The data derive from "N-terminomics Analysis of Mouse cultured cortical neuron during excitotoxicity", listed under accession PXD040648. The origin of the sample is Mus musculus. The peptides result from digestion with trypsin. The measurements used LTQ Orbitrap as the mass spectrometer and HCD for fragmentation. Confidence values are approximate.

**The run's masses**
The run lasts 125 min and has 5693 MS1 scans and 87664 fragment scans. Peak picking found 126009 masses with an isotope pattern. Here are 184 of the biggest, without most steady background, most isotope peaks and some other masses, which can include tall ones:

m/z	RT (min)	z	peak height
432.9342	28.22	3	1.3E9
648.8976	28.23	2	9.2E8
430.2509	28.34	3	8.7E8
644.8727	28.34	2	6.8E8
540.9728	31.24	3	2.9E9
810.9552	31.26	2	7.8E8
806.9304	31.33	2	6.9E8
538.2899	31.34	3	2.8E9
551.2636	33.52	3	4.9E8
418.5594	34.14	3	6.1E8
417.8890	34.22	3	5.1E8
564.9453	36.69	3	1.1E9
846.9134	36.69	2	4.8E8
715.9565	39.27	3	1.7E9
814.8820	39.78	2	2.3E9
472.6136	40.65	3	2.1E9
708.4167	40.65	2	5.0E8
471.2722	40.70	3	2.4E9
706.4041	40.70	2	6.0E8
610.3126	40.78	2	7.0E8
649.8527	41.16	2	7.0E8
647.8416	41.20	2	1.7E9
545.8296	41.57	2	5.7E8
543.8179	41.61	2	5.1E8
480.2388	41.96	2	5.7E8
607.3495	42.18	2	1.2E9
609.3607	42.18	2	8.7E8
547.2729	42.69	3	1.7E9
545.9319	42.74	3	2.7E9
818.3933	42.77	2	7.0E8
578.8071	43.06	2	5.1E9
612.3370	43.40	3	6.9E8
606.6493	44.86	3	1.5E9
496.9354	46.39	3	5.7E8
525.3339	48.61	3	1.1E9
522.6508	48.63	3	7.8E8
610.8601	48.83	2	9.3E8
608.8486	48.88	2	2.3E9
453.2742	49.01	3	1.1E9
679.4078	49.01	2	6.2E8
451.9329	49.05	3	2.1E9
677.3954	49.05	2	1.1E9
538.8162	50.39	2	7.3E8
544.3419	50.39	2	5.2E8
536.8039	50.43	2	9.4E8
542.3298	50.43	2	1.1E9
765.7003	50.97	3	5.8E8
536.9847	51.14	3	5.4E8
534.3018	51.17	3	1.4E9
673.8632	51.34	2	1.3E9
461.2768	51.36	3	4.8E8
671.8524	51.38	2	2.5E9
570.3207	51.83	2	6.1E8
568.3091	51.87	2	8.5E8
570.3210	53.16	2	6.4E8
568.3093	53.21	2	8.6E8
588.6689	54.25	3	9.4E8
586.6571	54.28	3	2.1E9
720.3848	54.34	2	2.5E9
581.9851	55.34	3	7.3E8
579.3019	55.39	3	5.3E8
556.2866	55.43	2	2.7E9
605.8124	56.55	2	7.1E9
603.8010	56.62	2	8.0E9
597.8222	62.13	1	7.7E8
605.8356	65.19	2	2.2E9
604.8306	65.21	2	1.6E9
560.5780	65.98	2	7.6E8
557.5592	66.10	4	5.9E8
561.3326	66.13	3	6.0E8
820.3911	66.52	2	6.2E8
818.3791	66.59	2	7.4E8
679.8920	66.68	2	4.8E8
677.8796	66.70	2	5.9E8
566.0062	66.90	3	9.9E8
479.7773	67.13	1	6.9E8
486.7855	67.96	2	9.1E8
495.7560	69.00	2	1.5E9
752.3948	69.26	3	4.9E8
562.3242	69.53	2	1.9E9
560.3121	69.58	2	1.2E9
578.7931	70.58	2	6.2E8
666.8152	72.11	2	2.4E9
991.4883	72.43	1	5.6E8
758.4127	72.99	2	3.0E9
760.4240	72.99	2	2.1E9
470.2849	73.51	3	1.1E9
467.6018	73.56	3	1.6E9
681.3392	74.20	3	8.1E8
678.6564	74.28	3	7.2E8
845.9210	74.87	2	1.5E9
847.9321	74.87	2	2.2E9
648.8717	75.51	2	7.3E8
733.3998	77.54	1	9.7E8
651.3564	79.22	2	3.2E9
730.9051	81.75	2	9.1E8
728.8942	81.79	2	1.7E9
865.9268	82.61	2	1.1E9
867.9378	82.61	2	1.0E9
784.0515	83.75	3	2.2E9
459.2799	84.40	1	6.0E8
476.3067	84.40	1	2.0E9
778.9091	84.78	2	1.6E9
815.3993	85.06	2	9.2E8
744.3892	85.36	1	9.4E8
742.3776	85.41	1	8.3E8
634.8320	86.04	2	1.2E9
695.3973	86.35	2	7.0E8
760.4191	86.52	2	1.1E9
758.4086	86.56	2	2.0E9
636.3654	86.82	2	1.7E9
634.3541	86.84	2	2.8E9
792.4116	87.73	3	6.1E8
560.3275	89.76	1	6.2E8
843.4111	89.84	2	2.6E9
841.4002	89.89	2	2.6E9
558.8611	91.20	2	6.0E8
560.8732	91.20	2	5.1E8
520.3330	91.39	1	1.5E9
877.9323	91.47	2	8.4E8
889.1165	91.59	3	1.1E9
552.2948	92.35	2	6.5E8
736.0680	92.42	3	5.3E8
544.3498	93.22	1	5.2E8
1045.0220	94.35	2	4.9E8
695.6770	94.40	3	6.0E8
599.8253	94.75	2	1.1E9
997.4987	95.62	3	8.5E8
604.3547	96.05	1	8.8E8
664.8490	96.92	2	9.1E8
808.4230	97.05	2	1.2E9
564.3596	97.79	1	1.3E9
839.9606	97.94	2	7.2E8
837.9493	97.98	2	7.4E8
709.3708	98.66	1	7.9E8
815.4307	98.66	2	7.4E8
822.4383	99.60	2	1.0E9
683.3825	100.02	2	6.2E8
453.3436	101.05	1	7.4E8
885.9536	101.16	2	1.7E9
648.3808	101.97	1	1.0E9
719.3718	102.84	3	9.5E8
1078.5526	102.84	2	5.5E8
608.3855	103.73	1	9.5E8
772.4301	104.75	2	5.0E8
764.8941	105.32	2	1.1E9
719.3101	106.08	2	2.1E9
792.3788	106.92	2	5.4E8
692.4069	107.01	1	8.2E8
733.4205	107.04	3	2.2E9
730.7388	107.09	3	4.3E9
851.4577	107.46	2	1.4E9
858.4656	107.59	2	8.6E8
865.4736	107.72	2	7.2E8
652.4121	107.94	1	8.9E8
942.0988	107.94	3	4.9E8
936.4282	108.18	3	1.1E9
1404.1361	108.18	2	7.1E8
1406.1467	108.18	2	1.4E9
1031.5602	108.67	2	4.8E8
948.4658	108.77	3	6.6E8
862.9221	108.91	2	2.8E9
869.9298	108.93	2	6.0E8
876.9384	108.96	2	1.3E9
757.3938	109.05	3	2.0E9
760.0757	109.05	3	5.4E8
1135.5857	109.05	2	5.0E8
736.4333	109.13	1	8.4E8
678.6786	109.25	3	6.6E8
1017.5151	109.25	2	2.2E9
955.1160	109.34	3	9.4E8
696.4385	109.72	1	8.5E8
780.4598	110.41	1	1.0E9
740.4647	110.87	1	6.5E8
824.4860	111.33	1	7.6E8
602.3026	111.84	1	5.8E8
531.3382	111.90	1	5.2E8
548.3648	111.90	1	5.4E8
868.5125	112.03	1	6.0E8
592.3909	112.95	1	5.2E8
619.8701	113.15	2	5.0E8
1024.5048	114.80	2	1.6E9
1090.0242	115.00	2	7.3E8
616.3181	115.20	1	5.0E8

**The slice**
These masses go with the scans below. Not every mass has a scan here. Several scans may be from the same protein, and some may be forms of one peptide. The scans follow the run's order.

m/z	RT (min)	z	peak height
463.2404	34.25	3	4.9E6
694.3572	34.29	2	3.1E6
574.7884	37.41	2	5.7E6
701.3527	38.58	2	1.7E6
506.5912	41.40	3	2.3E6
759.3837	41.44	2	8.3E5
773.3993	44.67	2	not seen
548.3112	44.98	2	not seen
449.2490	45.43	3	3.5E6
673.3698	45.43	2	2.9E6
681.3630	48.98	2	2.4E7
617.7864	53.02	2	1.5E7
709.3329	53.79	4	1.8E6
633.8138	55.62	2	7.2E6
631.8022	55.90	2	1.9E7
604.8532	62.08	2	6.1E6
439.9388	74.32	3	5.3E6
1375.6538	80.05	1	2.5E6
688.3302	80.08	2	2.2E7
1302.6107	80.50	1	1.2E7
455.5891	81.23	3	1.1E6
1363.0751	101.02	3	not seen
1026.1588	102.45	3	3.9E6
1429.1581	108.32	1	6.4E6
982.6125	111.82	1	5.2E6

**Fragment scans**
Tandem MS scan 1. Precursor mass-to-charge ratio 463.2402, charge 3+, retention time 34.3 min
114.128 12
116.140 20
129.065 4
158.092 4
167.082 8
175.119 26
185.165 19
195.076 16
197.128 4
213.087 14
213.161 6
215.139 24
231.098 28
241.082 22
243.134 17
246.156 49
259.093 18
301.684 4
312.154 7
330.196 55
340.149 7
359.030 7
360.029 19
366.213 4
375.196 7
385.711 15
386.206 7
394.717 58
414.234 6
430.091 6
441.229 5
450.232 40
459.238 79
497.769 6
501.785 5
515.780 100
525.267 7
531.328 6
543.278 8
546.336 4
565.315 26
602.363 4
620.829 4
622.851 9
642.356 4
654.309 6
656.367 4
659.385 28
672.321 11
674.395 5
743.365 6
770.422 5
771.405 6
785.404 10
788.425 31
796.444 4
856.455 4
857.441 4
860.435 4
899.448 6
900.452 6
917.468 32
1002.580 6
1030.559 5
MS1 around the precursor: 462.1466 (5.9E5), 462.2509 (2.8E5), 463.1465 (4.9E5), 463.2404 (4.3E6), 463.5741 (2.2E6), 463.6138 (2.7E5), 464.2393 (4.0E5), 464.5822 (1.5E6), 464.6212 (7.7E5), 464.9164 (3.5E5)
What it could be:
#1 EEVLEEGAK(+28.03)EAR, probability 90%
What each peak is: 175.119 [y1+], 246.156 [y2+], 375.196 [y3+], 531.328 [y4+], 602.363 [y5+], 301.684 [y5++], 659.385 [y6+], 330.196 [y6++], 788.425 [y7+], 394.717 [y7++], 917.468 [y8+], 459.238 [y8++], 1030.559 [y9+], 515.780 [y9++], 565.315 [y10++], 259.093 [b2+], 158.092 [y1-NH3+], 642.356 [y6-NH3+], 770.422 [y7-H2O+], 771.405 [y7-NH3+], 385.711 [y7-H2O++], 386.206 [y7-NH3++], 450.232 [y8-H2O++], 620.829 [y11-H2O++], 241.082 [b2-H2O+], 340.149 [b3-H2O+], 231.098 [a2+], 129.065 [int(GA)], 185.165 [int(VL-CO)], 213.161 [int(VL)], 215.139 [int(LE-CO)], 243.134 [int(LE)], 414.234 [int(EGAK(+28.03))]

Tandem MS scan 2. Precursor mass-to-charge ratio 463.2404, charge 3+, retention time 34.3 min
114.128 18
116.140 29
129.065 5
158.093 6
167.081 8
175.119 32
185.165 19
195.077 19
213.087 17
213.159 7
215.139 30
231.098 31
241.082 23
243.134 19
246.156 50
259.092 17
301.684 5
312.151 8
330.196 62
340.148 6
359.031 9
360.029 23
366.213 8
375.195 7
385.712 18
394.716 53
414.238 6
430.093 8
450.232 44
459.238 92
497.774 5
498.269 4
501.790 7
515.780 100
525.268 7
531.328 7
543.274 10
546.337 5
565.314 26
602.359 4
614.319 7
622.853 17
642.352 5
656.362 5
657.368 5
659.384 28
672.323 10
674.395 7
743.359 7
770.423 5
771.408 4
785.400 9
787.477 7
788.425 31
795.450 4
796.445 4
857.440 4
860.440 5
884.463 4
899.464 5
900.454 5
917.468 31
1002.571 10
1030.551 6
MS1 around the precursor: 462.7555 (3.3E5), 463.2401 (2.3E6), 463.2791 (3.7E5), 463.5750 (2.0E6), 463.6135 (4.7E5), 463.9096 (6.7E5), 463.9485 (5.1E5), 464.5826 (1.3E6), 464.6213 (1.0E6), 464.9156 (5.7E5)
The same precursor as scan 1 and at about the same time. Recurring here: that scan's y6++, y7+, y7++, y8+, y8++, y9+, y9++ and y10++.
What it could be:
#1 EEVLEEGAK(+28.03)EAR, probability 90%
What each peak is: 175.119 [y1+], 246.156 [y2+], 375.195 [y3+], 531.328 [y4+], 602.359 [y5+], 301.684 [y5++], 659.384 [y6+], 330.196 [y6++], 788.425 [y7+], 394.716 [y7++], 917.468 [y8+], 459.238 [y8++], 1030.551 [y9+], 515.780 [y9++], 565.314 [y10++], 259.092 [b2+], 158.093 [y1-NH3+], 642.352 [y6-NH3+], 770.423 [y7-H2O+], 385.712 [y7-H2O++], 899.464 [y8-H2O+], 450.232 [y8-H2O++], 241.082 [b2-H2O+], 340.148 [b3-H2O+], 231.098 [a2+], 129.065 [int(GA)], 185.165 [int(VL-CO)], 213.159 [int(VL)], 215.139 [int(LE-CO)], 243.134 [int(LE)]

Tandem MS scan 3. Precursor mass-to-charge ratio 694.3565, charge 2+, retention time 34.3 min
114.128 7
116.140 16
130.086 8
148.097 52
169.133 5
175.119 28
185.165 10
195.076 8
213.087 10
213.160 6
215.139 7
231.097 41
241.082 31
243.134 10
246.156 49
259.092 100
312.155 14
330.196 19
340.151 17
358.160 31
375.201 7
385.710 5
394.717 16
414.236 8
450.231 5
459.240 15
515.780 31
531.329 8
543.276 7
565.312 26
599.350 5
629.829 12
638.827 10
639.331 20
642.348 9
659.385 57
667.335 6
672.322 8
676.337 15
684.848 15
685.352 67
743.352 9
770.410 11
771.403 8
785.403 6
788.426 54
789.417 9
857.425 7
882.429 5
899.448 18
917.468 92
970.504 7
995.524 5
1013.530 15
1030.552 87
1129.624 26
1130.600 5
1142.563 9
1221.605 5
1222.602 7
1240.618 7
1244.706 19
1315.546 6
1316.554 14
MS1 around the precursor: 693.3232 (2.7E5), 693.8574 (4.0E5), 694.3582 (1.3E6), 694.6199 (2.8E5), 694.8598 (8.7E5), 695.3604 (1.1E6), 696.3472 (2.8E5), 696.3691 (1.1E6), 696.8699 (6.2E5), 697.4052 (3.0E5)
The same neutral mass as scan 1, in a different charge state and at about the same time. The peaks in common include that scan's y6++, y7+, y7++, y8+, y8++, y9+, y9++ and y10++.
What it could be:
#1 EEVLEEGAK(+28.03)EAR, probability 90%
What each peak is: 175.119 [y1+], 246.156 [y2+], 375.201 [y3+], 531.329 [y4+], 659.385 [y6+], 330.196 [y6++], 788.426 [y7+], 394.717 [y7++], 917.468 [y8+], 459.240 [y8++], 1030.552 [y9+], 515.780 [y9++], 1129.624 [y10+], 565.312 [y10++], 629.829 [y11++], 259.092 [b2+], 358.160 [b3+], 1142.563 [b10+], 770.410 [y7-H2O+], 771.403 [y7-NH3+], 385.710 [y7-H2O++], 450.231 [y8-H2O++], 241.082 [b2-H2O+], 340.151 [b3-H2O+], 231.097 [a2+], 685.352 [p-H2O++], 185.165 [int(VL-CO)], 213.160 [int(VL)], 215.139 [int(LE-CO)], 243.134 [int(LE)], 414.236 [int(EGAK(+28.03))]

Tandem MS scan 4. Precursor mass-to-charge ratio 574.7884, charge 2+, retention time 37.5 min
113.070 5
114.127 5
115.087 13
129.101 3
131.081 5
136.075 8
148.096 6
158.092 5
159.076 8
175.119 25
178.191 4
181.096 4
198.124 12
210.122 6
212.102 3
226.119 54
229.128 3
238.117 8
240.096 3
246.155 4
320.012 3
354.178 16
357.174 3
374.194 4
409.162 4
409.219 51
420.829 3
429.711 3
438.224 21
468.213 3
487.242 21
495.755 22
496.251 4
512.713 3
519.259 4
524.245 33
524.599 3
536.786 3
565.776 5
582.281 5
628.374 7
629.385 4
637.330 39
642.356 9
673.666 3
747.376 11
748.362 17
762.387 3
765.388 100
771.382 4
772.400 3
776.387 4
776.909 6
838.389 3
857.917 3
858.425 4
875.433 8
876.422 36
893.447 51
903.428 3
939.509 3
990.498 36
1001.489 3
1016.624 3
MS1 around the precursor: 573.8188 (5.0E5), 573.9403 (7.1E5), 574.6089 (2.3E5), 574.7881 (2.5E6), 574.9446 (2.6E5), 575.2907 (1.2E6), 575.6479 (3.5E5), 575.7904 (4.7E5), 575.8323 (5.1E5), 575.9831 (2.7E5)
What it could be:
#1 GTPQQIDYAR, probability 99%
What each peak is: 175.119 [y1+], 246.155 [y2+], 409.219 [y3+], 524.245 [y4+], 637.330 [y5+], 765.388 [y6+], 893.447 [y7+], 990.498 [y8+], 495.755 [y8++], 159.076 [b2+], 903.428 [b8+], 158.092 [y1-NH3+], 229.128 [y2-NH3+], 747.376 [y6-H2O+], 748.362 [y6-NH3+], 374.194 [y6-H2O++], 875.433 [y7-H2O+], 876.422 [y7-NH3+], 438.224 [y7-H2O++], 487.242 [y8-NH3++], 238.117 [b3-H2O+], 131.081 [a2+], 565.776 [p-H2O++], 198.124 [int(PQ-CO)], 226.119 [int(PQ)], 354.178 [int(PQQ)], 357.174 [int(QID)], 136.075 [imm(Y)]

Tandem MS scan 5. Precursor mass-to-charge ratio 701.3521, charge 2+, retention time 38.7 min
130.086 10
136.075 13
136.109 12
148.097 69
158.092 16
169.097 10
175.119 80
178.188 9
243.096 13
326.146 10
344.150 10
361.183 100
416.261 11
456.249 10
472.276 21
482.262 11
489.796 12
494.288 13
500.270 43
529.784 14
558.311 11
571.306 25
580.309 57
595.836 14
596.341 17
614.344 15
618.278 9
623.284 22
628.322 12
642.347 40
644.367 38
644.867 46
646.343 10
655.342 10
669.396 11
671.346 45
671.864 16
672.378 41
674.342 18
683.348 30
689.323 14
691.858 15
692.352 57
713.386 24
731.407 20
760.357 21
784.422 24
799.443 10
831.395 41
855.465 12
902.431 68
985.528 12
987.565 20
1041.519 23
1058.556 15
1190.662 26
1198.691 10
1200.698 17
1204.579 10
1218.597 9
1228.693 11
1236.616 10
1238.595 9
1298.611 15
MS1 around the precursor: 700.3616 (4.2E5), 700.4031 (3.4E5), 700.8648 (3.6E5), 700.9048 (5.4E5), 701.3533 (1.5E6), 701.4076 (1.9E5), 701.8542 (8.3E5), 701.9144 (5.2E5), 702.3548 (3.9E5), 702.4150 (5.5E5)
What it could be: unassigned

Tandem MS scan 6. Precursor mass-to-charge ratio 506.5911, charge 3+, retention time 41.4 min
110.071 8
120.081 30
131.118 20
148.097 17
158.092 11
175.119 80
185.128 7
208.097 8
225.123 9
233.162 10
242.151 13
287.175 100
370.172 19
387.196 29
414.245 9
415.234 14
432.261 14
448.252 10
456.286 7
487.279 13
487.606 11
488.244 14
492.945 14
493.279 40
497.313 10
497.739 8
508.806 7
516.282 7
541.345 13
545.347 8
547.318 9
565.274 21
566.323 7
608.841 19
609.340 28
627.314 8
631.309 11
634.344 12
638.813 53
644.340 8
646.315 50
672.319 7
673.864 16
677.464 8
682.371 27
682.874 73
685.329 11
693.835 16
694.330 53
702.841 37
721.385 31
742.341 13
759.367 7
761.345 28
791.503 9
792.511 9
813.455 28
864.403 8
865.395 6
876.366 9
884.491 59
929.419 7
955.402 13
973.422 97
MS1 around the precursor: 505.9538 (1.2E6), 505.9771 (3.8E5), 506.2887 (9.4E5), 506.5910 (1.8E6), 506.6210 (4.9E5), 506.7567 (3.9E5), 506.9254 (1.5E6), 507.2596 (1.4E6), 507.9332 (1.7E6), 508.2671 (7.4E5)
What it could be:
#1 IQFK(+28.03)PDDGTTPDR, probability 90%
What each peak is: 175.119 [y1+], 387.196 [y3+], 488.244 [y4+], 646.315 [y6+], 761.345 [y7+], 876.366 [y8+], 973.422 [y9+], 565.274 [y10++], 638.813 [y11++], 702.841 [y12++], 242.151 [b2+], 545.347 [b4+], 672.319 [b12++], 158.092 [y1-NH3+], 370.172 [y3-NH3+], 955.402 [y9-H2O+], 693.835 [y12-H2O++], 694.330 [y12-NH3++], 225.123 [b2-NH3+], 432.261 [int(QFK(+28.03))], 516.282 [int(FK(+28.03)PD)], 120.081 [imm(F)]

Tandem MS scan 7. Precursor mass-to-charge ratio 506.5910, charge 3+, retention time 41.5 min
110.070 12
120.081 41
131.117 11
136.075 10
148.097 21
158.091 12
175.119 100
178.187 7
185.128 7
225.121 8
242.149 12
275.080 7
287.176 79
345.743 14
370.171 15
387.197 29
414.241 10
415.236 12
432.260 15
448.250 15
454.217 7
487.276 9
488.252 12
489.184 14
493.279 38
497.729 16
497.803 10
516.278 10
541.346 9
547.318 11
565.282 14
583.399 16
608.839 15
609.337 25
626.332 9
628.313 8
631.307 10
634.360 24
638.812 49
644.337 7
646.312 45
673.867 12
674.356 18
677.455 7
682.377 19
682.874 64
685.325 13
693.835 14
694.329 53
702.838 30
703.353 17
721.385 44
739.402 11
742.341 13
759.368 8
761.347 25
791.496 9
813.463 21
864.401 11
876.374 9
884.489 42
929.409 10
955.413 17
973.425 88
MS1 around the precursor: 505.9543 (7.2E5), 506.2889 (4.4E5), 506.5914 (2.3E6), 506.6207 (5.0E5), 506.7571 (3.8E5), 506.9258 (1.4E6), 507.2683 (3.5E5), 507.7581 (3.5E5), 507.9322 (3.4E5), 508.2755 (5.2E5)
The same precursor as scan 6 and at about the same time. Recurring here: scan 6's y4+, y6+, y7+, y8+, y9+, y10++, y11++ and y12++.
What it could be:
#1 IQFK(+28.03)PDDGTTPDR, probability 90%
What each peak is: 175.119 [y1+], 387.197 [y3+], 488.252 [y4+], 646.312 [y6+], 761.347 [y7+], 876.374 [y8+], 973.425 [y9+], 565.282 [y10++], 638.812 [y11++], 702.838 [y12++], 242.149 [b2+], 158.091 [y1-NH3+], 370.171 [y3-NH3+], 628.313 [y6-H2O+], 955.413 [y9-H2O+], 693.835 [y12-H2O++], 694.329 [y12-NH3++], 225.121 [b2-NH3+], 739.402 [b6-H2O+], 432.260 [int(QFK(+28.03))], 120.081 [imm(F)]

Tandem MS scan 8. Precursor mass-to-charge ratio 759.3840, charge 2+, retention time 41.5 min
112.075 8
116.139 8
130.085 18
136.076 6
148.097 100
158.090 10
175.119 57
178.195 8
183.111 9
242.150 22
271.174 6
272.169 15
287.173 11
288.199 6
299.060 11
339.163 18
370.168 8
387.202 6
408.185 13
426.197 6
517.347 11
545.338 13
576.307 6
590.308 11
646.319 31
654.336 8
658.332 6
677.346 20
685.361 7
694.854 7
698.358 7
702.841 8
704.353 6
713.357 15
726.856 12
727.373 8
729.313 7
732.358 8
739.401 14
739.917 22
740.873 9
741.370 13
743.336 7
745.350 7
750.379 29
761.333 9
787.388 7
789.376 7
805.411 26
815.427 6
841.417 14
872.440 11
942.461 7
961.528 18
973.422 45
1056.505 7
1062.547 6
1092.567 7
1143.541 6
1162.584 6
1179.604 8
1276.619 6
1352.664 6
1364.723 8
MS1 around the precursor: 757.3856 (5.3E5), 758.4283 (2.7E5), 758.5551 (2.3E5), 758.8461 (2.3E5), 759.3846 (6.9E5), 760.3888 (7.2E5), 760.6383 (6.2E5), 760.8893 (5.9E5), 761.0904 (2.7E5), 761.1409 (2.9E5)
The same neutral mass as scan 6, at another charge and at about the same time. Shared peaks include that scan's b2+, b4+, y1+, y3+, y6+, y7+, y9+ and y12++.
What it could be:
#1 IQFK(+28.03)PDDGTTPDR, probability 90%
What each peak is: 175.119 [y1+], 387.202 [y3+], 646.319 [y6+], 761.333 [y7+], 973.422 [y9+], 1276.619 [y11+], 702.841 [y12++], 242.150 [b2+], 545.338 [b4+], 872.440 [b7+], 158.090 [y1-NH3+], 370.168 [y3-NH3+], 743.336 [y7-H2O+], 739.401 [b6-H2O+], 517.347 [a4+], 750.379 [p-H2O++]

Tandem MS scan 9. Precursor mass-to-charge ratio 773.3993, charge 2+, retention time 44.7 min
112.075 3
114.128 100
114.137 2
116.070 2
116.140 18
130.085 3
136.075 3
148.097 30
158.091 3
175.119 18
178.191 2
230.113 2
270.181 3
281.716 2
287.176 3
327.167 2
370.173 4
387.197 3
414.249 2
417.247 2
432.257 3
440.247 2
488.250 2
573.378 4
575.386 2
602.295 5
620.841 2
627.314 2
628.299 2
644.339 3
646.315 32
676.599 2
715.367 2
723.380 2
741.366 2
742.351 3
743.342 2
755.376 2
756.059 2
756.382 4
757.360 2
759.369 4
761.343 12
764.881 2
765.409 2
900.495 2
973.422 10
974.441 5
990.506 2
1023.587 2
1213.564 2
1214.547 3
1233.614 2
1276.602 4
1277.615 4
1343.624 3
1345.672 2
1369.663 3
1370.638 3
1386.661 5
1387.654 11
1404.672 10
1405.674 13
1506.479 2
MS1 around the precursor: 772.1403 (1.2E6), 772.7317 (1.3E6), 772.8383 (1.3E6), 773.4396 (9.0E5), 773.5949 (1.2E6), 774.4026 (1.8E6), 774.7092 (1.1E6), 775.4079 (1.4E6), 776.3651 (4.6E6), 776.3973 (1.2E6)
Compared with scan 8, this peptide measures about 28.03 Da heavier. Shared peaks include that scan's y1+, y3+, y6+, y7+, y9+ and y11+. Shifted by that mass: that scan's b2+ to 270.181, b4+ to 573.378.
What it could be:
#1 (+28.03)-IQFK(+28.03)PDDGTTPDR, probability 90%
What each peak is: 175.119 [y1+], 387.197 [y3+], 488.250 [y4+], 646.315 [y6+], 761.343 [y7+], 973.422 [y9+], 1276.602 [y11+], 1404.672 [y12+], 270.181 [b2+], 417.247 [b3+], 573.378 [b4+], 900.495 [b7+], 158.091 [y1-NH3+], 370.173 [y3-NH3+], 628.299 [y6-H2O+], 743.342 [y7-H2O+], 1386.661 [y12-H2O+], 1387.654 [y12-NH3+], 114.128 [a1+], 764.881 [p-NH3++], 432.257 [int(QFK(+28.03))], 1277.615 [y11+ isotope], 1405.674 [y12+ isotope]

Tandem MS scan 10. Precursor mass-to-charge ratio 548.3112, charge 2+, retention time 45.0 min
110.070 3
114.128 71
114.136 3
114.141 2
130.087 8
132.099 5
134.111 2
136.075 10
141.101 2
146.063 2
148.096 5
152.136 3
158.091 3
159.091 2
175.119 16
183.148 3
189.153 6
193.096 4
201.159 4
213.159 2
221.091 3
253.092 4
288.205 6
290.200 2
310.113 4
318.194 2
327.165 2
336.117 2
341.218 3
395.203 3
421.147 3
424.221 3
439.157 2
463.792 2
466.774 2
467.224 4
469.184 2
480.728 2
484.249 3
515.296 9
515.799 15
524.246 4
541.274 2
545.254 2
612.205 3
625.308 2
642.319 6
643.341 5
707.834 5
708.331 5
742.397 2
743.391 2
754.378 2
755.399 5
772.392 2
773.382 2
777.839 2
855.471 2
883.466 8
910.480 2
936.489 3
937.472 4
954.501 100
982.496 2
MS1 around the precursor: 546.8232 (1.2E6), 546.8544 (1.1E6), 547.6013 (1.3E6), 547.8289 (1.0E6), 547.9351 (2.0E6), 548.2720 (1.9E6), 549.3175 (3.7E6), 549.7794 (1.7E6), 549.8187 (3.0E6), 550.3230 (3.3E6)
What it could be:
#1 (+28.03)-IAQITGPPDR, probability 90%
What each peak is: 175.119 [y1+], 484.249 [y4+], 541.274 [y5+], 642.319 [y6+], 755.399 [y7+], 883.466 [y8+], 954.501 [y9+], 213.159 [b2+], 341.218 [b3+], 158.091 [y1-NH3+], 467.224 [y4-NH3+], 524.246 [y5-NH3+], 936.489 [y9-H2O+], 937.472 [y9-NH3+], 114.128 [a1+]

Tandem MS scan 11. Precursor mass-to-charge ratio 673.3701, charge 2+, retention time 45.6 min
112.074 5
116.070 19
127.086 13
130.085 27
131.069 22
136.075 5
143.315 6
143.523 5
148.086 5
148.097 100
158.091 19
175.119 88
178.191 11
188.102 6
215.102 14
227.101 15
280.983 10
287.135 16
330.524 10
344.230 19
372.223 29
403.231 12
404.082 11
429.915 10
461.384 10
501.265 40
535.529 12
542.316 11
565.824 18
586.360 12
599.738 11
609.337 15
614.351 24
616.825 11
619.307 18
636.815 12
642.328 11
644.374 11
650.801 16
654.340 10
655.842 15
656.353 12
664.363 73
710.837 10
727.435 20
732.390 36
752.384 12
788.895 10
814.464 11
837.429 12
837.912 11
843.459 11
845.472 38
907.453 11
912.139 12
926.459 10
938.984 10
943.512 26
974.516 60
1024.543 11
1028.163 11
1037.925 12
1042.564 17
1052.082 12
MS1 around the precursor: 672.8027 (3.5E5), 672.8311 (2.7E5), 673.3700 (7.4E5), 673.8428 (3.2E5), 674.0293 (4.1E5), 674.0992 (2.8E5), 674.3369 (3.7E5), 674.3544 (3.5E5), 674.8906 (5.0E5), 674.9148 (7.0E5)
What it could be:
#1 GASK(+28.03)EILSEVER, probability 90%
What each peak is: 175.119 [y1+], 403.231 [y3+], 619.307 [y5+], 732.390 [y6+], 845.472 [y7+], 974.516 [y8+], 565.824 [y9++], 609.337 [y10++], 372.223 [b4+], 501.265 [b5+], 614.351 [b6+], 727.435 [b7+], 814.464 [b8+], 943.512 [b9+], 1042.564 [b10+], 158.091 [y1-NH3+], 287.135 [y2-NH3+], 188.102 [a3+], 344.230 [a4+], 586.360 [a6+], 664.363 [p-H2O++]

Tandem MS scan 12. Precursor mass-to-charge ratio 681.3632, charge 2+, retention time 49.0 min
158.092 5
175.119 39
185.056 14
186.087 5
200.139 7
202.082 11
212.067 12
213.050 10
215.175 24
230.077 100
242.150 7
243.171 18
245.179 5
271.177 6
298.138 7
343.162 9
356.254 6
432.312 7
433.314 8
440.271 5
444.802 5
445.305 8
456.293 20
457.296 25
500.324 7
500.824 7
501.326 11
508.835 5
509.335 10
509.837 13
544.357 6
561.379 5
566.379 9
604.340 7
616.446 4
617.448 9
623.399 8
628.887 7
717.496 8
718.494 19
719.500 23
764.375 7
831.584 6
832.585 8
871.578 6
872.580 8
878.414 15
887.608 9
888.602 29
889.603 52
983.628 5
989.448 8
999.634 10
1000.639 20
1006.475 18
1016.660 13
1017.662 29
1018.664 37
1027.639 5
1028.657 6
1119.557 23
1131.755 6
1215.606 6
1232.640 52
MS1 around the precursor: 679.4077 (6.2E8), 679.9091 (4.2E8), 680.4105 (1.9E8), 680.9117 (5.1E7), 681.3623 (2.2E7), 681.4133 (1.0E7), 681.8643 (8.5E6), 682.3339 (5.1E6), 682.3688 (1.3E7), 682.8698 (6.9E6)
What it could be:
#1 (+28.03)-TLIQNC(+57.02)GASTIR, probability 90%
What each peak is: 175.119 [y1+], 604.340 [y6+], 764.375 [y7+], 878.414 [y8+], 1006.475 [y9+], 1119.557 [y10+], 1232.640 [y11+], 243.171 [b2+], 356.254 [b3+], 158.092 [y1-NH3+], 271.177 [y2-NH3+], 989.448 [y9-NH3+], 1215.606 [y11-NH3+], 215.175 [a2+]

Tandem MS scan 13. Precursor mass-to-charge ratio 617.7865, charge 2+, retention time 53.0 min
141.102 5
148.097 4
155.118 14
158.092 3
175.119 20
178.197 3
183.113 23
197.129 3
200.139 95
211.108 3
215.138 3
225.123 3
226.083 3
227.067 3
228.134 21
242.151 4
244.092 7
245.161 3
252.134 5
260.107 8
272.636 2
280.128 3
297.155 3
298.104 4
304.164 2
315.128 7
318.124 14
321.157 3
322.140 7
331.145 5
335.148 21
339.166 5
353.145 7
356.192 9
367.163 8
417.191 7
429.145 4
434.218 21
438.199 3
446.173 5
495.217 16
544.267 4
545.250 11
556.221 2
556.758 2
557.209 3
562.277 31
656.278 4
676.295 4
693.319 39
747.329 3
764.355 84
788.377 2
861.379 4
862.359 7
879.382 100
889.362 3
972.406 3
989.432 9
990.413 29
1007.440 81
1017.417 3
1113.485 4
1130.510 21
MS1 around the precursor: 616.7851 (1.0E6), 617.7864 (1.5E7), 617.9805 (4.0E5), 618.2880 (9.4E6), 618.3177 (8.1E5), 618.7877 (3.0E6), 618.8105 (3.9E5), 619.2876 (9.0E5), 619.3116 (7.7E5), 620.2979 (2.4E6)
What it could be:
#1 NLQDAMQVC(+57.02)R, probability 99%
What each peak is: 175.119 [y1+], 335.148 [y2+], 434.218 [y3+], 562.277 [y4+], 693.319 [y5+], 764.355 [y6+], 879.382 [y7+], 1007.440 [y8+], 228.134 [b2+], 356.192 [b3+], 158.092 [y1-NH3+], 318.124 [y2-NH3+], 417.191 [y3-NH3+], 544.267 [y4-H2O+], 545.250 [y4-NH3+], 676.295 [y5-NH3+], 747.329 [y6-NH3+], 861.379 [y7-H2O+], 862.359 [y7-NH3+], 989.432 [y8-H2O+], 990.413 [y8-NH3+], 495.217 [y8-H2O++], 211.108 [b2-NH3+], 339.166 [b3-NH3+], 200.139 [a2+], 242.151 [int(LQ)], 244.092 [int(QD)], 260.107 [int(MQ)], 315.128 [int(QDA)], 331.145 [int(AMQ)], 446.173 [int(QDAM)]

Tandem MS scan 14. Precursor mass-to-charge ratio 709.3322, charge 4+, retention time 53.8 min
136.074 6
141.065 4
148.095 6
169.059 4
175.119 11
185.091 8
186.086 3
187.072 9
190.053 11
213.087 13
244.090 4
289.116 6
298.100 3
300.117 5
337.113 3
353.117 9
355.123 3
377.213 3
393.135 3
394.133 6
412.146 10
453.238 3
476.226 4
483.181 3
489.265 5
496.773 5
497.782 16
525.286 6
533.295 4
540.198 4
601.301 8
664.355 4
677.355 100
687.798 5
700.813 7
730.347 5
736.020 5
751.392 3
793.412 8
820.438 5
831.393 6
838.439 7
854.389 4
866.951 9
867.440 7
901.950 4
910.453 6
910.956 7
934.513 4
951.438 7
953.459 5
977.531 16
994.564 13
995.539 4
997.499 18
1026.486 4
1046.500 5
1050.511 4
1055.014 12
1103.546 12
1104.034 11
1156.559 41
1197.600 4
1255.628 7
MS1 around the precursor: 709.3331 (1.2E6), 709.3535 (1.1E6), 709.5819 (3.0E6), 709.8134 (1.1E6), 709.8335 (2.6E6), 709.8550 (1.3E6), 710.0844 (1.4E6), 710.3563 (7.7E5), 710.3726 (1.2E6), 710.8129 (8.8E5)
What it could be:
#1 EGEGGAGAPDSSSFSSK(+28.03)VPEVTESHTTR, probability 85%
What each peak is: 175.119 [y1+], 377.213 [y3+], 601.301 [y5+], 730.347 [y6+], 831.393 [y7+], 1156.559 [y10+], 1255.628 [y11+], 793.412 [y14++], 866.951 [y15++], 910.453 [y16++], 997.499 [y18++], 1055.014 [y19++], 1103.546 [y20++], 736.020 [y20+++], 187.072 [b2+], 901.950 [y16-NH3++], 1046.500 [y19-NH3++], 169.059 [b2-H2O+], 298.100 [b3-H2O+], 355.123 [b4-H2O+], 412.146 [b5-H2O+], 483.181 [b6-H2O+], 540.198 [b7-H2O+], 186.086 [int(GGA)], 300.117 [int(PDS)], 910.956 [y16++ isotope]

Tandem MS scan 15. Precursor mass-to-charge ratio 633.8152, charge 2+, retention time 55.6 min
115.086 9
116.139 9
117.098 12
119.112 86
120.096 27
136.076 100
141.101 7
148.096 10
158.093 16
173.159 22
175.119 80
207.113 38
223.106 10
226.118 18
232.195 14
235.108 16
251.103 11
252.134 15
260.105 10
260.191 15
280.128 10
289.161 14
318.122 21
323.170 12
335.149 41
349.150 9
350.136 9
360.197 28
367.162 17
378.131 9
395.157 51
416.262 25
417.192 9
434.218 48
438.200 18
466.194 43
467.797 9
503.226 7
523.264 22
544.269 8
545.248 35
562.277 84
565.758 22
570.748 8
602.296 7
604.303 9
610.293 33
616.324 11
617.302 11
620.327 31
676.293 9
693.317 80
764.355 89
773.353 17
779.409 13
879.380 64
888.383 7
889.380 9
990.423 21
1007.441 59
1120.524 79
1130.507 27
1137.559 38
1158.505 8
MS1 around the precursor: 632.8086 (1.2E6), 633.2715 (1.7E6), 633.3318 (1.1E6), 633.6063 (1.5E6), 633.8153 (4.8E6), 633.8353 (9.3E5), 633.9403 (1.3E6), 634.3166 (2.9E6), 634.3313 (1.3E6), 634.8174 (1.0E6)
Compared with scan 13, the neutral mass is about 32.06 Da heavier. The peaks in common include that scan's y1+, y2+, y3+, y4+, y5+, y6+, y7+ and y8+. Shifted by that mass: that scan's b2+ to 260.191.
What it could be:
#1 (+32.06)-NLQDAMQVC(+57.02)R, probability 90%
What each peak is: 175.119 [y1+], 335.149 [y2+], 434.218 [y3+], 562.277 [y4+], 693.317 [y5+], 764.355 [y6+], 879.380 [y7+], 1007.441 [y8+], 1120.524 [y9+], 260.191 [b2+], 158.093 [y1-NH3+], 318.122 [y2-NH3+], 417.192 [y3-NH3+], 544.269 [y4-H2O+], 545.248 [y4-NH3+], 676.293 [y5-NH3+], 119.112 [a1+], 232.195 [a2+], 260.105 [int(MQ)]

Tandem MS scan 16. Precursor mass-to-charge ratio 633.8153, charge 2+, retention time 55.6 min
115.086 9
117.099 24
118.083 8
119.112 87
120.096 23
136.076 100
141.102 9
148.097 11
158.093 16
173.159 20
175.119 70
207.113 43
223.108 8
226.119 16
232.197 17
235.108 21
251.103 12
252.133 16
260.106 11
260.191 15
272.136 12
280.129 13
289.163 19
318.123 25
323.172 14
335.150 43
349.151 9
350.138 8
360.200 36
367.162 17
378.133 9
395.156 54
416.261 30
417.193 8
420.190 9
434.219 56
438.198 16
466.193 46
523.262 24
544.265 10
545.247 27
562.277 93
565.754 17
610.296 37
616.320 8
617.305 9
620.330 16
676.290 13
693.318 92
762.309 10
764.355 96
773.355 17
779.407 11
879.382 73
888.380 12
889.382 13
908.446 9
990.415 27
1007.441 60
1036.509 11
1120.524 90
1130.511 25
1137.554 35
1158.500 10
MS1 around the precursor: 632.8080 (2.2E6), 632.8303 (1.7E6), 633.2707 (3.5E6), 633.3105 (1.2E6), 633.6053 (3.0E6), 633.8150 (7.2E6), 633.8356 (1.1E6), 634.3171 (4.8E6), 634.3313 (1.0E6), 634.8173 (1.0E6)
Same precursor as scan 15 and at about the same time. Recurring here: that scan's y2+, y3+, y4+, y5+, y6+, y7+, y8+ and y9+.
What it could be:
#1 (+32.06)-NLQDAMQVC(+57.02)R, probability 90%
What each peak is: 175.119 [y1+], 335.150 [y2+], 434.219 [y3+], 562.277 [y4+], 693.318 [y5+], 764.355 [y6+], 879.382 [y7+], 1007.441 [y8+], 1120.524 [y9+], 260.191 [b2+], 158.093 [y1-NH3+], 318.123 [y2-NH3+], 417.193 [y3-NH3+], 544.265 [y4-H2O+], 545.247 [y4-NH3+], 676.290 [y5-NH3+], 990.415 [y8-NH3+], 119.112 [a1+], 232.197 [a2+], 260.106 [int(MQ)]

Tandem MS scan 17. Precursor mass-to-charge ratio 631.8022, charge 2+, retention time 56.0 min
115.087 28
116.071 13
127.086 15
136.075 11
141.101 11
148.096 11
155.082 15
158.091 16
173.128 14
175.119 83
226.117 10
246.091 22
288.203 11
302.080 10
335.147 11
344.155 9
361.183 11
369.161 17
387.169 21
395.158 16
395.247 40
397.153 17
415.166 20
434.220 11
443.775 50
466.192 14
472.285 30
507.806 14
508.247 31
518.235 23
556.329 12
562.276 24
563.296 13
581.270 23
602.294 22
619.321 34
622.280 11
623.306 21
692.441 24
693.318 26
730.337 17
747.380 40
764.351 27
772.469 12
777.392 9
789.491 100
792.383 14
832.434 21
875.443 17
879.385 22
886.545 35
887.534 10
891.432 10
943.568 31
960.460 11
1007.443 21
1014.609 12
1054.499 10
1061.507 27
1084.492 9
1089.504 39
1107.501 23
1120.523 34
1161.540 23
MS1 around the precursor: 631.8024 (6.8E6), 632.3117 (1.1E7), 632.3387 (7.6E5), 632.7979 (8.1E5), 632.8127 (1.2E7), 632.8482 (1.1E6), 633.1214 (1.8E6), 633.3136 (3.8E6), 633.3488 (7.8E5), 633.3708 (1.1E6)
Relative to scan 13, the neutral mass is about 28.03 Da heavier. Recurring here: that scan's y1+, y2+, y3+, y4+, y5+, y6+, y7+ and y8+.
What it could be:
#1 (+28.03)-NLQDAMQVC(+57.02)R, probability 90%
What each peak is: 175.119 [y1+], 335.147 [y2+], 434.220 [y3+], 562.276 [y4+], 693.318 [y5+], 764.351 [y6+], 879.385 [y7+], 1007.443 [y8+], 1120.523 [y9+], 158.091 [y1-NH3+], 115.087 [a1+]

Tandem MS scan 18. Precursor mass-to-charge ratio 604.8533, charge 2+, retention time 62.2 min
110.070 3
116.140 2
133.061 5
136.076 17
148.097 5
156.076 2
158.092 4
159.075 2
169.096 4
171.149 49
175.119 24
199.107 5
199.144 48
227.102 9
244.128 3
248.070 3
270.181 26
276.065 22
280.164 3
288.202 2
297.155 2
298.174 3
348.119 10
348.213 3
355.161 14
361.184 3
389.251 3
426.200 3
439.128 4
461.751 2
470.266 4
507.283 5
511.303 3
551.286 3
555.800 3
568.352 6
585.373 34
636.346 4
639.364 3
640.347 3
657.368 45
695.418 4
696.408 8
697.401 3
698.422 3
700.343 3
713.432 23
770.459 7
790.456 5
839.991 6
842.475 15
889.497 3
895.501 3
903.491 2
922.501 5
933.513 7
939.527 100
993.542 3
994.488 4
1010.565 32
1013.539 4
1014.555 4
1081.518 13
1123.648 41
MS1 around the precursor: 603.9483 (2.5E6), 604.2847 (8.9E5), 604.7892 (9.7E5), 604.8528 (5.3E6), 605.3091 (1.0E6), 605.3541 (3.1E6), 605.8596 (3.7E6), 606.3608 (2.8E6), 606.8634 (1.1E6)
What it could be:
#1 (+28.03)-GLAPEQPVTLR, probability 90%
What each peak is: 175.119 [y1+], 288.202 [y2+], 389.251 [y3+], 585.373 [y5+], 713.432 [y6+], 842.475 [y7+], 939.527 [y8+], 470.266 [y8++], 1010.565 [y9+], 1123.648 [y10+], 199.144 [b2+], 270.181 [b3+], 158.092 [y1-NH3+], 695.418 [y6-H2O+], 696.408 [y6-NH3+], 348.213 [y6-H2O++], 922.501 [y8-NH3+], 461.751 [y8-NH3++], 993.542 [y9-NH3+], 903.491 [b9-H2O+], 171.149 [a2+], 169.096 [int(AP)], 199.107 [int(PE-CO)], 227.102 [int(PE)], 280.164 [int(PVT-H2O)], 298.174 [int(PVT)], 355.161 [int(PEQ)], 426.200 [int(APEQ)], 551.286 [int(PEQPV)]

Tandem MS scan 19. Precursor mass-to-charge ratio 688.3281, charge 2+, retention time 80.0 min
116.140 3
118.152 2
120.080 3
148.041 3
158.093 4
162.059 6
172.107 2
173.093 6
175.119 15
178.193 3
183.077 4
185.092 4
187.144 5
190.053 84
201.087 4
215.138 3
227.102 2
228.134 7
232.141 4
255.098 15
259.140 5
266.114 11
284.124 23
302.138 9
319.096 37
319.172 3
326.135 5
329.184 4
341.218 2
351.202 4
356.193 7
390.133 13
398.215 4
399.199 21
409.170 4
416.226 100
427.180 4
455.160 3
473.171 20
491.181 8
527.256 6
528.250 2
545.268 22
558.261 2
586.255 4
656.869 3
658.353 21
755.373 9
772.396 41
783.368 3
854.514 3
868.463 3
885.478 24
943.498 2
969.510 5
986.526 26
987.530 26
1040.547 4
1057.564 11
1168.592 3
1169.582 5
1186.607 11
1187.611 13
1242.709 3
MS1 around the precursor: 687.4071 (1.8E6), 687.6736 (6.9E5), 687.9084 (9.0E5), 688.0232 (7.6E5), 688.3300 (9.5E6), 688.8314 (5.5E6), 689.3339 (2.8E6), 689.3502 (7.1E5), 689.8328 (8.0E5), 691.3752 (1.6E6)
What it could be:
#1 (+42.01)-M(+15.99)EATLNLEPSGR, probability 99%
What each peak is: 175.119 [y1+], 232.141 [y2+], 319.172 [y3+], 416.226 [y4+], 545.268 [y5+], 658.353 [y6+], 772.396 [y7+], 885.478 [y8+], 986.526 [y9+], 1057.564 [y10+], 1186.607 [y11+], 190.053 [b1+], 319.096 [b2+], 390.133 [b3+], 491.181 [b4+], 158.093 [y1-NH3+], 398.215 [y4-H2O+], 399.199 [y4-NH3+], 527.256 [y5-H2O+], 755.373 [y7-NH3+], 1040.547 [y10-NH3+], 1168.592 [y11-H2O+], 1169.582 [y11-NH3+], 255.098 [b2-CH4SO+], 326.135 [b3-CH4SO+], 427.180 [b4-CH4SO+], 473.171 [b4-H2O+], 586.255 [b5-H2O+], 162.059 [a1+], 173.093 [int(AT)], 183.077 [int(EA-H2O)], 185.092 [int(PS)], 187.144 [int(TL-CO)], 201.087 [int(EA)], 215.138 [int(TL)], 227.102 [int(EP)], 228.134 [int(LN)], 284.124 [int(EAT-H2O)], 302.138 [int(EAT)], 329.184 [int(TLN)], 341.218 [int(LNL)], 987.530 [y9+ isotope], 1187.611 [y11+ isotope]

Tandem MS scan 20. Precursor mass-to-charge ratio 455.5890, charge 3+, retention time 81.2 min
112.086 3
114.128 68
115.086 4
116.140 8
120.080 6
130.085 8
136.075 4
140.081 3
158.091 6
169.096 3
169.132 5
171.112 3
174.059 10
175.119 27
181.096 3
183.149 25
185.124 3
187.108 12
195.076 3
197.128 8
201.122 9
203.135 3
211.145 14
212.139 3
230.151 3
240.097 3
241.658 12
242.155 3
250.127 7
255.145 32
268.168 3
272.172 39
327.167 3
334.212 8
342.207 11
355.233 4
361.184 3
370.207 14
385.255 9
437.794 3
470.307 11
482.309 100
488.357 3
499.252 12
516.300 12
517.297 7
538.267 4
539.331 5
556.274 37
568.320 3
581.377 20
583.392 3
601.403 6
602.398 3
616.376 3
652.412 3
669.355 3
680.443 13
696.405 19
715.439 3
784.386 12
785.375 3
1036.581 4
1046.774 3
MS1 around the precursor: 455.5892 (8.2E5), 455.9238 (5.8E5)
What it could be:
#1 (+28.03)-IGGNEGIDVPIPR, probability 90%
What each peak is: 175.119 [y1+], 272.172 [y2+], 385.255 [y3+], 482.309 [y4+], 241.658 [y4++], 581.377 [y5+], 696.405 [y6+], 370.207 [b4+], 499.252 [b5+], 556.274 [b6+], 669.355 [b7+], 784.386 [b8+], 158.091 [y1-NH3+], 255.145 [y2-NH3+], 538.267 [b6-H2O+], 114.128 [a1+], 169.132 [int(VP-CO)], 171.112 [int(GI)], 183.149 [int(PI-CO)], 197.128 [int(VP)], 211.145 [int(PI)], 112.086 [imm(R-NH3)]

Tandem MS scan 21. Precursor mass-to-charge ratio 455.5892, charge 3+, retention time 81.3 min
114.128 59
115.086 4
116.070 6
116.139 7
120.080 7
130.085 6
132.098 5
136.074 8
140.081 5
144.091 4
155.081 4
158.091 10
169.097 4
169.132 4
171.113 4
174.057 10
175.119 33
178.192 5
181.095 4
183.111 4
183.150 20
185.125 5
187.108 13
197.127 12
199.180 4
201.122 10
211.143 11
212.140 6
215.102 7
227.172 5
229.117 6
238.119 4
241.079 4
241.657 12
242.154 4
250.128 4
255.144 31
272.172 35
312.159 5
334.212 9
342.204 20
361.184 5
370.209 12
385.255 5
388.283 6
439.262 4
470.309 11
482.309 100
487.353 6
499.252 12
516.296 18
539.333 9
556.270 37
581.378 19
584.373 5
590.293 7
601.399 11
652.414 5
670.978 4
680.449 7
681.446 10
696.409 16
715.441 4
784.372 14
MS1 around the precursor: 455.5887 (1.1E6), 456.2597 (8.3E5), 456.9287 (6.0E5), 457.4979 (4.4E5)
Same precursor as scan 20 and at about the same time. The peaks in common include scan 20's b6+, y1+, y2+, y3+, y4+, y4++, y5+ and y6+.
What it could be:
#1 (+28.03)-IGGNEGIDVPIPR, probability 90%
What each peak is: 175.119 [y1+], 272.172 [y2+], 385.255 [y3+], 482.309 [y4+], 241.657 [y4++], 581.378 [y5+], 696.409 [y6+], 370.209 [b4+], 499.252 [b5+], 556.270 [b6+], 158.091 [y1-NH3+], 255.144 [y2-NH3+], 114.128 [a1+], 169.132 [int(VP-CO)], 171.113 [int(GI)], 183.150 [int(PI-CO)], 187.108 [int(DV-CO)], 197.127 [int(VP)], 201.122 [int(ID-CO)], 211.143 [int(PI)], 215.102 [int(DV)], 229.117 [int(ID)]

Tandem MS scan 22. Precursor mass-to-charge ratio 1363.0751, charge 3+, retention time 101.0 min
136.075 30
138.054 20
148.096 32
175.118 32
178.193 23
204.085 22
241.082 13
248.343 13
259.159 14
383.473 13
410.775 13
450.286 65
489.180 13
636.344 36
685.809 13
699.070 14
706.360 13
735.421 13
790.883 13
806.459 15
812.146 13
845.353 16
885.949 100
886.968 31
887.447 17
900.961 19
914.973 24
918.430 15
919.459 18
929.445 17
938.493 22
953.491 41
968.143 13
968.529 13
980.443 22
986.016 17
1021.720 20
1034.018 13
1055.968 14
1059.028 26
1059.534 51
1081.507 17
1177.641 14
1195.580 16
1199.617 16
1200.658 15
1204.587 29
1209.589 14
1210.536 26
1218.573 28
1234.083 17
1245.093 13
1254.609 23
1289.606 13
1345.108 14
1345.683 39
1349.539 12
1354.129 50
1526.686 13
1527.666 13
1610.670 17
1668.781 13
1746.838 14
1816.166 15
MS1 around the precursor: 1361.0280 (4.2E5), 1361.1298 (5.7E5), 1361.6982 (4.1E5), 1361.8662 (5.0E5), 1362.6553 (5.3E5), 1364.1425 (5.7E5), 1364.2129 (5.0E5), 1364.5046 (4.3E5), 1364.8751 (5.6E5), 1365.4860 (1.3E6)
What it could be: no confident match

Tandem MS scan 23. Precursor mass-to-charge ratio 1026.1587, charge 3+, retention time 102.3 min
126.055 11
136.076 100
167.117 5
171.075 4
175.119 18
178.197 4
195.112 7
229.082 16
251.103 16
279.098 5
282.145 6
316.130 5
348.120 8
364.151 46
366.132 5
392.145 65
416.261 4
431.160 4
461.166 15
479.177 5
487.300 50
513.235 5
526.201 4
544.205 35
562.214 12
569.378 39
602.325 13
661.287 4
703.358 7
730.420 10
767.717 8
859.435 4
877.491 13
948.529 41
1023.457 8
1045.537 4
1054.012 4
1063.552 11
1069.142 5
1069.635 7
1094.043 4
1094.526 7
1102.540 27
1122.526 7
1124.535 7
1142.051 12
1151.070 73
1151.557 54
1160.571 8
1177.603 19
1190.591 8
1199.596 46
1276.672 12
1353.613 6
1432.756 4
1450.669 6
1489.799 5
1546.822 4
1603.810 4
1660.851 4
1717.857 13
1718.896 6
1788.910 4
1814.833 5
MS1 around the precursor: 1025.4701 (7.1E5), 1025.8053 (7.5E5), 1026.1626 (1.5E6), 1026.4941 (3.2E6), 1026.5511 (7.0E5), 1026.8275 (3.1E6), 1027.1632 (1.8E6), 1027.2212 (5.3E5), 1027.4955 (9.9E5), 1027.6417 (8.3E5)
What it could be:
#1 (+42.01)-ADYSTVPPPSSGSAGGGGGGVVNDAFKDALQR, probability 99%
What each peak is: 175.119 [y1+], 416.261 [y3+], 487.300 [y4+], 602.325 [y5+], 730.420 [y6+], 877.491 [y7+], 948.529 [y8+], 1063.552 [y9+], 1177.603 [y10+], 1276.672 [y11+], 1432.756 [y13+], 1489.799 [y14+], 1546.822 [y15+], 1603.810 [y16+], 1660.851 [y17+], 1717.857 [y18+], 859.435 [y18++], 1788.910 [y19+], 1054.012 [y23++], 1102.540 [y24++], 1151.070 [y25++], 1199.596 [y26++], 229.082 [b2+], 392.145 [b3+], 479.177 [b4+], 1045.537 [y9-H2O+], 1160.571 [y10-NH3+], 1142.051 [y25-H2O++], 1190.591 [y26-H2O++], 461.166 [b4-H2O+], 562.214 [b5-H2O+], 661.287 [b6-H2O+], 364.151 [a3+], 167.117 [int(PP-CO)], 195.112 [int(PP)], 251.103 [int(YS)], 279.098 [int(DY)], 282.145 [int(PPS)], 348.120 [int(DYS-H2O)], 366.132 [int(DYS)], 136.076 [imm(Y)]

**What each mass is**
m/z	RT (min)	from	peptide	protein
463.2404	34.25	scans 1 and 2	EEVLEEGAK(+28.03)EAR	Map1a
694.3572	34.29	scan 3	EEVLEEGAK(+28.03)EAR	Map1a
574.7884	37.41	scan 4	GTPQQIDYAR	Fubp1
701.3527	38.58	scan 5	unassigned	-
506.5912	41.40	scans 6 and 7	IQFK(+28.03)PDDGTTPDR	Fubp1
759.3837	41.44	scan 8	IQFK(+28.03)PDDGTTPDR	Fubp1
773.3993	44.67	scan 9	(+28.03)-IQFK(+28.03)PDDGTTPDR	Fubp1
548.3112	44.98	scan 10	(+28.03)-IAQITGPPDR	Fubp1
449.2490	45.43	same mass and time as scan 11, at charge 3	GASK(+28.03)EILSEVER	Cct3
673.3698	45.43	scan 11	GASK(+28.03)EILSEVER	Cct3
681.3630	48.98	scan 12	(+28.03)-TLIQNC(+57.02)GASTIR	Cct3
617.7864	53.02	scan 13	NLQDAMQVC(+57.02)R	Cct3
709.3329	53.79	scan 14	EGEGGAGAPDSSSFSSK(+28.03)VPEVTESHTTR	Map1a
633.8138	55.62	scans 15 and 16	(+32.06)-NLQDAMQVC(+57.02)R	Cct3
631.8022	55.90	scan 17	(+28.03)-NLQDAMQVC(+57.02)R	Cct3
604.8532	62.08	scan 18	(+28.03)-GLAPEQPVTLR	Acot1 (or a close relative)
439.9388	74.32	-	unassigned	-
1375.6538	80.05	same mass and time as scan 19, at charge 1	(+42.01)-M(+15.99)EATLNLEPSGR	Acot1
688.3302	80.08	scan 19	(+42.01)-M(+15.99)EATLNLEPSGR	Acot1
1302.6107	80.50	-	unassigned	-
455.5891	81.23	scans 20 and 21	(+28.03)-IGGNEGIDVPIPR	Fubp1
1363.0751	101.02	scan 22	unassigned	-
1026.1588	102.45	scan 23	(+42.01)-ADYSTVPPPSSGSAGGGGGGVVNDAFKDALQR	Fubp1
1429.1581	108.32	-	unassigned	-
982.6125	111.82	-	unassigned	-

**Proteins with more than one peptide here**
- Scans 1, 2, 3 and 14: 2 peptides of Microtubule-associated protein 1A (Map1a, Q9QYR6). These scans cover residues 338-349 and 1888-1915 of its 2776 residues.
- Scans 4, 6, 7, 8, 9, 10, 20, 21 and 23: 5 peptides of Far upstream element-binding protein 1 (Fubp1, Q91WJ8). These scans cover residues 2-33, 268-280, 305-327 and 427-436 of its 651 residues.
- Scans 11, 12, 13, 15, 16 and 17: 3 peptides of T-complex protein 1 subunit gamma (Cct3, P80318). These scans cover residues 378-399 and 450-461 of its 545 residues.
- Scans 18 and 19: 2 peptides of Acyl-coenzyme A thioesterase 1 (Acot1, O55137). These scans cover residues 1-12 and 25-35 of its 419 residues. 1 of the peptides could also come from a close relative.